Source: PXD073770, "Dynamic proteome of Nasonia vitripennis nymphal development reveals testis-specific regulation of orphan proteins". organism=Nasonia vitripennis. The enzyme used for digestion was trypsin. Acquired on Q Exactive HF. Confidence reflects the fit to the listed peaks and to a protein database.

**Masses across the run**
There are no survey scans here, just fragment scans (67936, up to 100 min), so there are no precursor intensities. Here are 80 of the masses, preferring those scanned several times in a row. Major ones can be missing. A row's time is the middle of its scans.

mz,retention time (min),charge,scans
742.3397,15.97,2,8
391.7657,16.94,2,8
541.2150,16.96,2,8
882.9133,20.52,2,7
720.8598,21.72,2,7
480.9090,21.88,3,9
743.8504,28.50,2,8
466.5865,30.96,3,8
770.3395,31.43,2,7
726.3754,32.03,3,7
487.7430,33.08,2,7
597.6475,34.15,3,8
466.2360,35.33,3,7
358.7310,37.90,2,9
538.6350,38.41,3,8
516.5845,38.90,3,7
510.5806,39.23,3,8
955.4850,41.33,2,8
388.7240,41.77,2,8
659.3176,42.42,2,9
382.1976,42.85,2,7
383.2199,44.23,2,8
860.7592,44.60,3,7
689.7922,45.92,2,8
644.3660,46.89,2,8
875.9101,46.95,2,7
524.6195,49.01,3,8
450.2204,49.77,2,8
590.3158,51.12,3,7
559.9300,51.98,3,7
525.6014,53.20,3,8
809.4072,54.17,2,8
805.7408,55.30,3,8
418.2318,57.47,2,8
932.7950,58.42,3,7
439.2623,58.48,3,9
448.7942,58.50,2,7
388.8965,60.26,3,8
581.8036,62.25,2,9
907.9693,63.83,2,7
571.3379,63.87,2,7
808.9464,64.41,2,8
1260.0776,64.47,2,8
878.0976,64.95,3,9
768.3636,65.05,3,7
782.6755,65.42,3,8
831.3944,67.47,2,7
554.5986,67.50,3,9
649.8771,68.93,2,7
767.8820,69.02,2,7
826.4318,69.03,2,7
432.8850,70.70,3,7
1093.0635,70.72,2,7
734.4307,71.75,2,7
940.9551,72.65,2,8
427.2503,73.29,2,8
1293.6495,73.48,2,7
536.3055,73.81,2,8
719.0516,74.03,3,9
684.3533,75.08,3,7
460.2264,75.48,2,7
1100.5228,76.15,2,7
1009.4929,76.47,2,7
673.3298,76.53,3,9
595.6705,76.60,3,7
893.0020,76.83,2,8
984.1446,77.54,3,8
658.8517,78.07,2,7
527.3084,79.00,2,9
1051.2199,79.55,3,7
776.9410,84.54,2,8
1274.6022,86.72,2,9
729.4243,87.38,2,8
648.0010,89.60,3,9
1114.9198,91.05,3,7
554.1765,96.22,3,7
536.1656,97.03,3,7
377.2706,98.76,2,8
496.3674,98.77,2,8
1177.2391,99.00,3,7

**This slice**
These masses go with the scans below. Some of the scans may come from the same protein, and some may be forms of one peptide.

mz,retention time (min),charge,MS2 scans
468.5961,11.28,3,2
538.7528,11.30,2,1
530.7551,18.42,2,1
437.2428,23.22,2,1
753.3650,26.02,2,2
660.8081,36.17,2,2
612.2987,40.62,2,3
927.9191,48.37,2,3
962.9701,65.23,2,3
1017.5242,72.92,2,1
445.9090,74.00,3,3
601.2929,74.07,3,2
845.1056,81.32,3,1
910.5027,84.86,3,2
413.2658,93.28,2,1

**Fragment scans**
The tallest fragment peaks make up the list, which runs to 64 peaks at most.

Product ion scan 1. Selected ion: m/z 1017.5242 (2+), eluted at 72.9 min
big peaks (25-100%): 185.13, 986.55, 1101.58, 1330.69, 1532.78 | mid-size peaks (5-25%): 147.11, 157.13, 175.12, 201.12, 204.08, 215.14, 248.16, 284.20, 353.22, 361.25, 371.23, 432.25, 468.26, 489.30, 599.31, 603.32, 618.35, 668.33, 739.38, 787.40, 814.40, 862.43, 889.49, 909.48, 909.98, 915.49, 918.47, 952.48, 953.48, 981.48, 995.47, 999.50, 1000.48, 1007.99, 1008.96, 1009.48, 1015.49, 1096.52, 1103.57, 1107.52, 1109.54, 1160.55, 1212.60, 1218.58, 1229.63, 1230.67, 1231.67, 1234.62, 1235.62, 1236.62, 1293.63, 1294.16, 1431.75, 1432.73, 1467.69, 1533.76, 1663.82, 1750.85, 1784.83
Matched peaks:
- y1, 147.11
- y2, 248.16
- y3, 361.25
- y4, 489.30
- y5, 618.35
- y8, 889.49
- y9, 986.55
- y10, 1101.58
- y11, 1229.63
- y12, 1330.69
- y13, 1431.75
- y14, 1532.78
- y15, 1663.82
- y16, 1750.85
- b2, 185.13
- b3, 284.20
- b4, 371.23
- b6, 603.32
- y11-NH3, 1212.60
- b4-H2O, 353.22
- b8-H2O, 787.40
- a2, 157.13
- internal LT, 215.14
Peptide: AIVSMTTTQDPSALEQLTK
ID confidence: 0.99
Source protein: LIM interaction domain-containing protein (A0A7M7G138)

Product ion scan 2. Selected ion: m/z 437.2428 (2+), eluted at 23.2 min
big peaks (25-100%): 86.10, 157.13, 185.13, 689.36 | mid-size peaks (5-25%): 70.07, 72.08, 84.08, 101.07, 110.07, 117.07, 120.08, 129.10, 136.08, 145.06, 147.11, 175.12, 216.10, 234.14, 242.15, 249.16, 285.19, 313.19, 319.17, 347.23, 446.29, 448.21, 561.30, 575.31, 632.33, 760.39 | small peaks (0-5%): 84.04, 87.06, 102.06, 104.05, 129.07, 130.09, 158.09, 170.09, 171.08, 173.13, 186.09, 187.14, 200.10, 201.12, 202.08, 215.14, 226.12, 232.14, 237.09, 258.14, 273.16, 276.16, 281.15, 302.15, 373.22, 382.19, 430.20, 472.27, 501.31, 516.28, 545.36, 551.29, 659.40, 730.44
Matched peaks:
- y1, 175.12
- y2, 232.14
- y3, 319.17
- y4, 448.21
- y5, 561.30
- y5++, 281.15
- y6, 632.33
- y7, 689.36
- y8, 760.39
- b2, 185.13
- b3, 242.15
- b4, 313.19
- y1-NH3, 158.09
- y3-NH3, 302.15
- y4-H2O, 430.20
- y4-NH3++, 216.10
- a2, 157.13
- a4, 285.19
- internal AG-CO, 101.07
- internal AG, 129.07
- internal AGA, 200.10
- E-H2O immonium, 84.04
- L/I immonium, 86.10
- E immonium, 102.06
Peptide: LAGALESGR
ID confidence: 0.99
Source protein: Cytosol aminopeptidase domain-containing protein (A0A7M7M2T3)
Probable second peptide in the scan: SGANVVLSK [z=2] - b2 145.06, y1 147.11, y2 234.14, y3 347.23, y4 446.29, y5 545.36, y6 659.40

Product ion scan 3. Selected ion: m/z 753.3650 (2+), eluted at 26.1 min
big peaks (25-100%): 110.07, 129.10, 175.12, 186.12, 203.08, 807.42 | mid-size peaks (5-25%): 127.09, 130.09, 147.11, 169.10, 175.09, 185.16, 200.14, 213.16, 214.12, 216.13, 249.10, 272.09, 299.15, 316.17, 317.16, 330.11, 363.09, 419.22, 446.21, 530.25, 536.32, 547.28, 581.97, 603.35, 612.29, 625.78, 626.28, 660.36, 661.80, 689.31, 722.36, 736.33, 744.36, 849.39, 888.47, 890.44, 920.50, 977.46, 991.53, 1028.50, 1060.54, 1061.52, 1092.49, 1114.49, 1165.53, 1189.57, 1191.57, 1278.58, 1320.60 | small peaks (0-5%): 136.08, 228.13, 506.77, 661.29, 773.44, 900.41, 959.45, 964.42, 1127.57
Matched peaks:
- y1, 147.11
- y4, 419.22
- y5, 547.28
- y6, 660.36
- y7, 773.44
- y8, 888.47
- y10, 1060.54
- y11, 1189.57
- y12, 1320.60
- b2, 186.12
- b3, 317.16
- b4, 446.21
- b9, 959.45
- y1-H2O, 129.10
- y1-NH3, 130.09
- y5-NH3, 530.25
- b2-NH3, 169.10
- b3-H2O, 299.15
- parent-H2O++, 744.36
Peptide: GKMEGDDIIQSGQK
ID confidence: 0.99
Source protein: Cytosol aminopeptidase domain-containing protein (A0A7M7M2T3)

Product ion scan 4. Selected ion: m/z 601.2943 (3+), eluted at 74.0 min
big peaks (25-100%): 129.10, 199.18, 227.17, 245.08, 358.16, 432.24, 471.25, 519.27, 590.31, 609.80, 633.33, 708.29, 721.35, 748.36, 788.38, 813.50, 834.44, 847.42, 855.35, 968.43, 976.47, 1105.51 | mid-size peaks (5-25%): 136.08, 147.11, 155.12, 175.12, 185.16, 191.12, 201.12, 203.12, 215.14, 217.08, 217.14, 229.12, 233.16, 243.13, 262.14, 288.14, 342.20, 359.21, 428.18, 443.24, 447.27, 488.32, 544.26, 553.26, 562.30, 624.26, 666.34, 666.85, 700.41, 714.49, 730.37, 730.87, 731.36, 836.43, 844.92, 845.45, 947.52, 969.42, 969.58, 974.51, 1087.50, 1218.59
Matched peaks:
- y1, 147.11
- y2, 262.14
- y4, 432.24
- y5, 519.27
- y6, 590.31
- y7, 721.35
- y8, 834.44
- y9, 947.52
- b7, 708.29
- b8, 855.35
- b8++, 428.18
- b9, 968.43
- y1-H2O, 129.10
- y14-H2O++, 731.36
Peptide: GHQGPC[+57.0215]AFLIMASGLDK
ID confidence: 0.99
Source protein: Cytosol aminopeptidase domain-containing protein (A0A7M7M2T3)
Probable second peptide in the scan: ILDELIEEVDADKSGR [z=3] - y1 175.12, b2 227.17, b3 342.20, y4 447.27, b4 471.25, y5 562.30, y6 633.33, y7 748.36, y8 847.42, y9 976.47, y10 1105.51, y11 1218.59

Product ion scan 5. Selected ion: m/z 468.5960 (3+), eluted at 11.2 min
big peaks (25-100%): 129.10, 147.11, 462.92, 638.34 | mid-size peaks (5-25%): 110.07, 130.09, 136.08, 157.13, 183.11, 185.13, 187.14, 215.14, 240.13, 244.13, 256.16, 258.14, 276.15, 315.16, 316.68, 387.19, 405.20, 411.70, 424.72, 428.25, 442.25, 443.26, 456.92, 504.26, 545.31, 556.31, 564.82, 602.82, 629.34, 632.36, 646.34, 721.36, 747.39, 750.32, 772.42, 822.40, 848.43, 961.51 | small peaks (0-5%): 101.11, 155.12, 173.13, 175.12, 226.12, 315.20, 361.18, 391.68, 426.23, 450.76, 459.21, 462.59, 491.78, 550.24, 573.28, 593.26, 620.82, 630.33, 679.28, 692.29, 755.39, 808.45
Matched peaks:
- y1, 175.12
- y3, 405.20
- y7, 848.43
- y7++, 424.72
- y8, 961.51
- y11++, 638.34
- b4, 443.26
- y3-H2O, 387.19
- y4-H2O++, 258.14
- y11-H2O++, 629.34
- b4-NH3, 426.23
- b9-NH3++, 491.78
- a1, 101.11
- parent-H2O+++, 462.59
- parent-NH3+++, 462.92
Peptide: KVTNLLDSKTER
ID confidence: 0.90
Source protein: DNA helicase Pif1-like 2B domain-containing protein (A0A7M7TBB8)

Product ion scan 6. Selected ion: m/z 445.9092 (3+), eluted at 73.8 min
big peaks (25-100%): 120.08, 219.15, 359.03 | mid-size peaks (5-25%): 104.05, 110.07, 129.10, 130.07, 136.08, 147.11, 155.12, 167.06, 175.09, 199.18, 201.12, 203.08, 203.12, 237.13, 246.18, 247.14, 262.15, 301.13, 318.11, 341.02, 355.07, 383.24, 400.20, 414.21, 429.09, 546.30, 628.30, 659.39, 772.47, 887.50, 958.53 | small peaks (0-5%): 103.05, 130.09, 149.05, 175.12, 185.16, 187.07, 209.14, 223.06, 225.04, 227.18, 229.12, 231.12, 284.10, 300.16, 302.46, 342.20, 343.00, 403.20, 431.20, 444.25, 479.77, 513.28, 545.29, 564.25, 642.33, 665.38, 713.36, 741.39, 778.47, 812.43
Matched peaks:
- y1, 147.11
- y2, 246.18
- y3, 383.24
- y4, 546.30
- y5, 659.39
- y6, 772.47
- y7, 887.50
- y7++, 444.25
- y8, 958.53
- y8++, 479.77
- y9++, 545.29
- b2, 247.14
- b5, 564.25
- y1-H2O, 129.10
- y1-NH3, 130.09
- a2, 219.15
- internal MA-CO, 175.09
- internal AD, 187.07
- internal IL-CO, 199.18
- internal DI-CO, 201.12
- internal MA, 203.08
- internal VM-CO, 203.12
- internal HV-CO, 209.14
- internal IL, 227.18
- internal DI, 229.12
- internal VM, 231.12
- internal HV, 237.13
- internal ADI, 300.16
- internal YH, 301.13
- internal MAD, 318.11
- internal DIL, 342.20
- internal YHV, 400.20
- internal LYH, 414.21
- internal MADI, 431.20
- internal LYHV, 513.28
- M immonium, 104.05
- H immonium, 110.07
- F immonium, 120.08
- Y immonium, 136.08
Peptide: FVMADILYHVK
ID confidence: 0.99
Source protein: Cytosol aminopeptidase domain-containing protein (A0A7M7M2T3)

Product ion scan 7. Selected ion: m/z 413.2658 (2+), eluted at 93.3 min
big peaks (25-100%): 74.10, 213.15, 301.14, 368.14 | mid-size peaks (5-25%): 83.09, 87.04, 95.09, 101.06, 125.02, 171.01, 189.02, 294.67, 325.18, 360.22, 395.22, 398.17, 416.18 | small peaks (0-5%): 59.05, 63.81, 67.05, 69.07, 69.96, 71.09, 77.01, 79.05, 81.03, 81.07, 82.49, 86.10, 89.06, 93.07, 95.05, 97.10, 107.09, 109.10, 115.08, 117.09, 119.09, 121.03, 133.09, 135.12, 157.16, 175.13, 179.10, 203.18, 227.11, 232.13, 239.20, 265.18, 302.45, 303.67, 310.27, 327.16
Matched peaks: nothing assigned
Peptide: unknown

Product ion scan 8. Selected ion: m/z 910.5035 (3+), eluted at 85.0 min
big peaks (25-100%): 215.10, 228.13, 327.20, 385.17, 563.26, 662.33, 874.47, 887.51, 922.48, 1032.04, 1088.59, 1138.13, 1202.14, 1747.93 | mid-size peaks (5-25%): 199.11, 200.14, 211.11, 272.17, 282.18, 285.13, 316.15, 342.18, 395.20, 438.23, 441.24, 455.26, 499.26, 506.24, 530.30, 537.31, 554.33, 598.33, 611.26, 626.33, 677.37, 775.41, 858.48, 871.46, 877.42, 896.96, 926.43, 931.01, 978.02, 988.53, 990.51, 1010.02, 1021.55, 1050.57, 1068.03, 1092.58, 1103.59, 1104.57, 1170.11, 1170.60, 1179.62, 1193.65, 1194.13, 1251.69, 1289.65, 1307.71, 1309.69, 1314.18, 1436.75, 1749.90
Matched peaks:
- y5, 530.30
- y6, 677.37
- y8, 887.51
- y9, 1050.57
- y10, 1179.62
- y11, 1307.71
- y12, 1436.75
- y13++, 775.41
- y15, 1747.93
- y15++, 874.47
- y16++, 931.01
- y17++, 988.53
- y18++, 1032.04
- y19++, 1088.59
- y20++, 1138.13
- y21++, 1202.14
- y22++, 1251.69
- b2, 228.13
- b3, 327.20
- b4, 455.26
- b5, 554.33
- b2-NH3, 211.11
- b4-NH3, 438.23
- b5-NH3, 537.31
- a2, 200.14
- internal PT, 199.11
- internal ISD, 316.15
- internal NVQ, 342.18
- internal NVQV, 441.24
Peptide: INVQVISDLPTLEKEYPLFAAVNR
ID confidence: 0.99
Source protein: Cytosol aminopeptidase domain-containing protein (A0A7M7M2T3)
Probable second peptide in the scan: DVLPTADPEPAFKDAAAVFLVGSM[+15.9949]PR [z=3] - b2 215.10, y2 272.17, y4 506.24, y5 563.26, y6 662.33, y8 922.48, y9 1021.55, y10 1092.58

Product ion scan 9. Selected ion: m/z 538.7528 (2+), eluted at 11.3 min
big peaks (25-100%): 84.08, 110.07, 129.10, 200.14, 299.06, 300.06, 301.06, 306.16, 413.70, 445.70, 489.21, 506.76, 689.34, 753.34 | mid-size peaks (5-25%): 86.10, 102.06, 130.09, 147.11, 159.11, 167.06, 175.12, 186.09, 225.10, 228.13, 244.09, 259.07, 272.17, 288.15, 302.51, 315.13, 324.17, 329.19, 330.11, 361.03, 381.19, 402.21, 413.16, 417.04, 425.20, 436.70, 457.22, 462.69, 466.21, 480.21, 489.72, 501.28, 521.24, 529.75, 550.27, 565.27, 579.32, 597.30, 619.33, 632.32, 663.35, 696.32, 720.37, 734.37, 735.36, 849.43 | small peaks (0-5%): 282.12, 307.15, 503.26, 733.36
Matched peaks:
- y1, 175.12
- y4, 466.21
- y5, 565.27
- y6, 696.32
- y7, 753.34
- y8++, 445.70
- y9++, 489.21
- b3, 324.17
- b4, 381.19
- b6++, 306.16
- y4-CH4SO, 402.21
- y5-CH4SO, 501.28
- y6-CH4SO, 632.32
- y7-CH4SO, 689.34
- y8-CH4SO++, 413.70
- y8-H2O++, 436.70
- y9-CH4SO++, 457.22
- y9-H2O++, 480.21
- a2, 159.11
- parent-CH4SO++, 506.76
- parent-H2O++, 529.75
- internal SHG, 282.12
- internal SHGM, 413.16
- internal HGMV, 425.20
- H immonium, 110.07
Peptide: VSHGMVGM[+15.9949]SR
ID confidence: 0.95
Source protein: Cytosol aminopeptidase domain-containing protein (A0A7M7M2T3)

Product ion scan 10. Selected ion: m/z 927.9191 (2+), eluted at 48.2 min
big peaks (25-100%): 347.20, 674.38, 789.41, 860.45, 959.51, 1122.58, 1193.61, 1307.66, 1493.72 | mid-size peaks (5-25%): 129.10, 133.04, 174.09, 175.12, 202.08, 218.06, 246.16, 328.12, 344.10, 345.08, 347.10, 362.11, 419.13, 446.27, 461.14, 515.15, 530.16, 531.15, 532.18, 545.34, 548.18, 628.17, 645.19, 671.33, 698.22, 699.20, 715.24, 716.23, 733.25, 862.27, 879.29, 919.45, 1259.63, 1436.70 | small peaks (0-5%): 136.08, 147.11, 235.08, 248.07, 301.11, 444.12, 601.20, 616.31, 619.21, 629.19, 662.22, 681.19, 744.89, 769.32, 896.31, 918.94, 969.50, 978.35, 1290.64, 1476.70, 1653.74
Matched peaks:
- y1, 175.12
- y2, 246.16
- y3, 347.20
- y4, 446.27
- y5, 545.34
- y6, 674.38
- y7, 789.41
- y8, 860.45
- y9, 959.51
- y10, 1122.58
- y11, 1193.61
- y12, 1307.66
- y13, 1436.70
- y14, 1493.72
- y15, 1653.74
- b2, 202.08
- b3, 362.11
- b4, 419.13
- b5, 548.18
- b6, 662.22
- b7, 733.25
- y12-NH3, 1290.64
- y14-NH3, 1476.70
- b3-H2O, 344.10
- b3-NH3, 345.08
- b5-H2O, 530.16
- b5-NH3, 531.15
- b6-NH3, 645.19
- b7-H2O, 715.24
- b7-NH3, 716.23
- b8-NH3, 879.29
- a2, 174.09
- internal C[+57.0215]G, 218.06
- internal SC[+57.0215], 248.07
- internal GEN, 301.11
- internal C[+57.0215]GE, 347.10
- internal C[+57.0215]GEN, 461.14
- C(cam) immonium, 133.04
- Y immonium, 136.08
Peptide: NSC[+57.0215]GENAYVADEVVTAR
ID confidence: 0.99
Source protein: Cytosol aminopeptidase domain-containing protein (A0A7M7M2T3)

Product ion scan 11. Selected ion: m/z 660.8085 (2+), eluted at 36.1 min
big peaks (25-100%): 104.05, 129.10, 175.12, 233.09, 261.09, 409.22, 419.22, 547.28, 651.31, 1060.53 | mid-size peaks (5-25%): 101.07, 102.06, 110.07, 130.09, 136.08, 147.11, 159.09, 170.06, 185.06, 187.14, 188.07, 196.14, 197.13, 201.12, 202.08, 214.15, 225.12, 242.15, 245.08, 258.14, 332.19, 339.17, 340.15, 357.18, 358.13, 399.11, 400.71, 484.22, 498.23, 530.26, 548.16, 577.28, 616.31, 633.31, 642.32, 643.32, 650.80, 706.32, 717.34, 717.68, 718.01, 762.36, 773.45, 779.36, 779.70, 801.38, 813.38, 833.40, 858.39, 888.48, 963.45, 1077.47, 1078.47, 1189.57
Relative to scan 3, the neutral mass is about 185.11 Da lighter. Shared peaks include that scan's y1, y4, y5, y7, y8, y10 and y11. Shifted by that mass: scan 3's b4 to 261.09 (b2 here).
Matched peaks:
- y1, 147.11
- y3, 332.19
- y4, 419.22
- y5, 547.28
- y7, 773.45
- y8, 888.48
- y10, 1060.53
- y11, 1189.57
- b2, 261.09
- b5, 548.16
- y1-H2O, 129.10
- y1-NH3, 130.09
- y2-NH3, 258.14
- a2, 233.09
- Q immonium, 101.07
- E immonium, 102.06
- M immonium, 104.05
Peptide: MEGDDIIQSGQK
ID confidence: 0.99
Source protein: Cytosol aminopeptidase domain-containing protein (A0A7M7M2T3)
Probable second peptide in the scan: QLDEAEEEISR [z=2] - y1 175.12, b2 242.15, b3 357.18, y5 633.31, y6 762.36, y7 833.40, y9 1077.47

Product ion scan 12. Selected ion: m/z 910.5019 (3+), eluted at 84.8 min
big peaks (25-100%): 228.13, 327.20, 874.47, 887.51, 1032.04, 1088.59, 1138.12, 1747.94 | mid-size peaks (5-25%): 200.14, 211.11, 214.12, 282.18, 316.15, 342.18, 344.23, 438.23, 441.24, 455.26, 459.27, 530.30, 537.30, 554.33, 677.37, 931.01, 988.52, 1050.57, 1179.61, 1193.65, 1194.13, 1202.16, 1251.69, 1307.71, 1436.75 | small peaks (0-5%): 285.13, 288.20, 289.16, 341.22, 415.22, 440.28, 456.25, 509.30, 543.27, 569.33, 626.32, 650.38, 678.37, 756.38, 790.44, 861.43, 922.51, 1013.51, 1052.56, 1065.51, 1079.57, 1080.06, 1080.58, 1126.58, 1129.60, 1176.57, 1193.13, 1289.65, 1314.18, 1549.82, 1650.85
The same precursor as scan 8 and at about the same time. Shared peaks include that scan's y15++, y16++, y17++, y18++, y19++, y20++, y21++ and y22++.
Matched peaks:
- y2, 289.16
- y4, 459.27
- y5, 530.30
- y6, 677.37
- y8, 887.51
- y9, 1050.57
- y10, 1179.61
- y11, 1307.71
- y12, 1436.75
- y15, 1747.94
- y15++, 874.47
- y16++, 931.01
- y17++, 988.52
- y18++, 1032.04
- y19++, 1088.59
- y20++, 1138.12
- y21++, 1202.16
- y22++, 1251.69
- b2, 228.13
- b3, 327.20
- b4, 455.26
- b5, 554.33
- y16-NH3++, 922.51
- y19-H2O++, 1079.57
- y19-NH3++, 1080.06
- y20-NH3++, 1129.60
- b2-NH3, 211.11
- b4-NH3, 438.23
- b5-NH3, 537.30
- b6-NH3, 650.38
- a2, 200.14
- internal NV, 214.12
- internal ISD, 316.15
- internal QVI, 341.22
- internal NVQ, 342.18
- internal VISD, 415.22
- internal VQVI, 440.28
- internal NVQV, 441.24
- internal PTLEK, 569.33
Peptide: INVQVISDLPTLEKEYPLFAAVNR
ID confidence: 0.99
Source protein: Cytosol aminopeptidase domain-containing protein (A0A7M7M2T3)

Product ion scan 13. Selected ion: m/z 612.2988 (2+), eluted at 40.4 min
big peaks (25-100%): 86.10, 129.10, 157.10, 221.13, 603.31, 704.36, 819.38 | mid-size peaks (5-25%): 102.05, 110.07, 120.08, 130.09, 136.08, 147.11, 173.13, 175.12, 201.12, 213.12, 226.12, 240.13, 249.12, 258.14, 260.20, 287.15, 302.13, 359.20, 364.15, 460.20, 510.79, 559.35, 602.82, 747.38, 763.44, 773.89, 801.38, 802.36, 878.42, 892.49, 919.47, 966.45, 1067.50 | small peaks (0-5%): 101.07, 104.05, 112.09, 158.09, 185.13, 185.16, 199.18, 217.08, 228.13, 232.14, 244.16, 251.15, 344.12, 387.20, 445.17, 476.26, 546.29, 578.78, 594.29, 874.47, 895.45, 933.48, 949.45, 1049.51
Matched peaks:
- y1, 147.11
- y2, 260.20
- y5, 546.29
- y6, 603.31
- y7, 704.36
- y8, 819.38
- y9, 966.45
- y10, 1067.50
- b2, 157.10
- b3, 258.14
- y1-NH3, 130.09
- y8-H2O, 801.38
- y8-NH3, 802.36
- b3-H2O, 240.13
- b4-H2O, 387.20
- a2, 129.10
- internal VT-CO, 173.13
- internal VT, 201.12
- internal DT, 217.08
- internal TF-CO, 221.13
- internal TF, 249.12
- internal GGND, 344.12
- internal TFD, 364.15
- L/I immonium, 86.10
- F immonium, 120.08
Peptide: GVTFDTGGNDIK
ID confidence: 0.99
Source protein: Cytosol aminopeptidase domain-containing protein (A0A7M7M2T3)
Probable second peptide in the scan: SDKEGFTALVR [z=2] - y1 175.12, b4 460.20, y5 559.35, y7 763.44, y8 892.49

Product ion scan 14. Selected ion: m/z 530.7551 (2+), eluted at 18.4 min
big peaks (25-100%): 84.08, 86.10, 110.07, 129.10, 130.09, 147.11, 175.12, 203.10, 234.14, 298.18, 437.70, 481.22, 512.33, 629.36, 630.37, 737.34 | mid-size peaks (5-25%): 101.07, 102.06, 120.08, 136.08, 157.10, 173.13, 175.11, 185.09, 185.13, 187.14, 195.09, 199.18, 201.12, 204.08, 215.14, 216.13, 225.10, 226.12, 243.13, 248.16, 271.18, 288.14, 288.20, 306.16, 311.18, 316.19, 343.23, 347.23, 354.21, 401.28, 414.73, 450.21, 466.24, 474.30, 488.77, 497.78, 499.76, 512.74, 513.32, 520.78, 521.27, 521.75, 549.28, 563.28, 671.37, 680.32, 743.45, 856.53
Against scan 9, this peptide measures about 16.00 Da lighter. The peaks in common include scan 9's b6++ and y1. Moved by the same mass, divided by the ion's charge: scan 9's y4 to 450.21, y5 to 549.28, y6 to 680.32, y7 to 737.34, y8++ to 437.70.
Matched peaks:
- y1, 175.12
- y4, 450.21
- y5, 549.28
- y6, 680.32
- y7, 737.34
- y8++, 437.70
- y9++, 481.22
- b6++, 306.16
- parent-H2O++, 521.75
- H immonium, 110.07
Peptide: VSHGMVGMSR
ID confidence: 0.99
Source protein: Cytosol aminopeptidase domain-containing protein (A0A7M7M2T3)

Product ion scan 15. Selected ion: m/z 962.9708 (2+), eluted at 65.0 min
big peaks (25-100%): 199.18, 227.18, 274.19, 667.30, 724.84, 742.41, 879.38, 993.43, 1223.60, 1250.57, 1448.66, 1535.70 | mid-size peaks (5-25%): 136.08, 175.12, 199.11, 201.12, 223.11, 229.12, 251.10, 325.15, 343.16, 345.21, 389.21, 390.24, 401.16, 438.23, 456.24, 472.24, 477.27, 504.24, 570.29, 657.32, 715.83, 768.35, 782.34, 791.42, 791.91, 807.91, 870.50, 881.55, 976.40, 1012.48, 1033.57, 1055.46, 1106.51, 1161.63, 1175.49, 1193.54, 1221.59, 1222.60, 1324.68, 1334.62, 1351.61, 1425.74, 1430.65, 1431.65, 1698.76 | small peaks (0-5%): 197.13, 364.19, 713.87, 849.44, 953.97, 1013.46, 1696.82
Matched peaks:
- y1, 175.12
- y2, 274.19
- y3, 389.21
- y4, 504.24
- y5, 667.30
- y7, 879.38
- y8, 993.43
- y9, 1106.51
- y10, 1193.54
- y11, 1250.57
- y12, 1351.61
- y13, 1448.66
- y13++, 724.84
- y14, 1535.70
- y14++, 768.35
- y15, 1698.76
- b2, 227.18
- b3, 390.24
- b4, 477.27
- y8-NH3, 976.40
- y13-H2O, 1430.65
- y13-H2O++, 715.83
- a2, 199.18
- parent-H2O++, 953.97
- internal PT, 199.11
- internal SI, 201.12
- internal YS-CO, 223.11
- internal YS, 251.10
- internal SPTG, 343.16
- internal IYS, 364.19
- internal PTGSI, 456.24
- internal PTGSIN, 570.29
- Y immonium, 136.08
- y13-H2O 13C, 1431.65
Peptide: LIYSPTGSINPDYDDVR
ID confidence: 0.99
Source protein: Cytosol aminopeptidase domain-containing protein (A0A7M7M2T3)
Probable second peptide in the scan: DIDGVTYQYKPIRDEL [z=2] - b2 229.12, b4 401.16, y6 742.41, y7 870.50, y8 1033.57, b9 1055.46, y9 1161.63, y10 1324.68, y11 1425.74

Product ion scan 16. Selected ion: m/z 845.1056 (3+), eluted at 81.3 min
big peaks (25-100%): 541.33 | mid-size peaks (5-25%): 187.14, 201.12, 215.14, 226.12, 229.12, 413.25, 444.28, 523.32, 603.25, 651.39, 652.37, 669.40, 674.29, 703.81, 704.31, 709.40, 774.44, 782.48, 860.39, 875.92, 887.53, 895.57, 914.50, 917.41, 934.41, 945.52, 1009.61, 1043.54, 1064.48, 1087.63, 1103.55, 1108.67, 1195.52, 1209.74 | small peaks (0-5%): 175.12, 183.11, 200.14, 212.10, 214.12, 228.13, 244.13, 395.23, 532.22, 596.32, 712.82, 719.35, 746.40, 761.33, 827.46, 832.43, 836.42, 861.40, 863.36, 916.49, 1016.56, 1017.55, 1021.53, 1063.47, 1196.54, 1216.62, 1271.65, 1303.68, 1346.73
Matched peaks:
- y4, 444.28
- y5, 541.33
- y6, 669.40
- y7, 782.48
- y8, 895.57
- y9, 1009.61
- y10, 1108.67
- y11, 1209.74
- b2, 244.13
- b5, 532.22
- b6, 603.25
- b7, 674.29
- b8, 761.33
- b9, 860.39
- b10, 917.41
- b11, 1064.48
- b12, 1195.52
- b14++, 712.82
- b17++, 875.92
- y5-H2O, 523.32
- y6-H2O, 651.39
- y6-NH3, 652.37
- b2-H2O, 226.12
- b14-H2O++, 703.81
- b14-NH3++, 704.31
- internal TV-H2O, 183.11
- internal NL-CO, 200.14
- internal TV, 201.12
- internal VN, 214.12
- internal NL, 228.13
- internal PPTV, 395.23
Peptide: DKC[+57.0215]GAAASVGFMQTVNLLQPPTVK isolated at M+1
ID confidence: 0.99
Source protein: Cytosol aminopeptidase domain-containing protein (A0A7M7M2T3)

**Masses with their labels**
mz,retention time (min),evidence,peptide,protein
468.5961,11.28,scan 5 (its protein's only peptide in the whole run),KVTNLLDSKTER,DNA helicase Pif1-like 2B domain-containing protein (A0A7M7TBB8) (rests on one peptide)
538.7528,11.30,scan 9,VSHGMVGM[+15.9949]SR,Cytosol aminopeptidase domain-containing protein (A0A7M7M2T3)
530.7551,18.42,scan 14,VSHGMVGMSR,Cytosol aminopeptidase domain-containing protein (A0A7M7M2T3)
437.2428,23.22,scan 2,LAGALESGR,Cytosol aminopeptidase domain-containing protein (A0A7M7M2T3)
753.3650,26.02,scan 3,GKMEGDDIIQSGQK,Cytosol aminopeptidase domain-containing protein (A0A7M7M2T3)
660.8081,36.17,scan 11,MEGDDIIQSGQK,Cytosol aminopeptidase domain-containing protein (A0A7M7M2T3)
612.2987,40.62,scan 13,GVTFDTGGNDIK,Cytosol aminopeptidase domain-containing protein (A0A7M7M2T3)
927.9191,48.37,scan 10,NSC[+57.0215]GENAYVADEVVTAR,Cytosol aminopeptidase domain-containing protein (A0A7M7M2T3)
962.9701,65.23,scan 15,LIYSPTGSINPDYDDVR,Cytosol aminopeptidase domain-containing protein (A0A7M7M2T3)
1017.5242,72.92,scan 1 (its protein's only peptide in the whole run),AIVSMTTTQDPSALEQLTK,LIM interaction domain-containing protein (A0A7M7G138) (rests on one peptide)
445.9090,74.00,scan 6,FVMADILYHVK,Cytosol aminopeptidase domain-containing protein (A0A7M7M2T3)
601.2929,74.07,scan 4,GHQGPC[+57.0215]AFLIMASGLDK,Cytosol aminopeptidase domain-containing protein (A0A7M7M2T3)
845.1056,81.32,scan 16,DKC[+57.0215]GAAASVGFMQTVNLLQPPTVK isolated at M+1,Cytosol aminopeptidase domain-containing protein (A0A7M7M2T3)
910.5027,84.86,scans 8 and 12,INVQVISDLPTLEKEYPLFAAVNR,Cytosol aminopeptidase domain-containing protein (A0A7M7M2T3)
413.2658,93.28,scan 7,unknown,-

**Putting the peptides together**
- Scans 2, 3, 4, 6, 8, 9, 10, 11, 12, 13, 14, 15 and 16: 11 peptides of Cytosol aminopeptidase domain-containing protein (A0A7M7M2T3). These scans cover residues 140-156, 239-247, 279-302, 337-382, 392-408, 424-434, 507-520 and 528-544 of its 659 residues.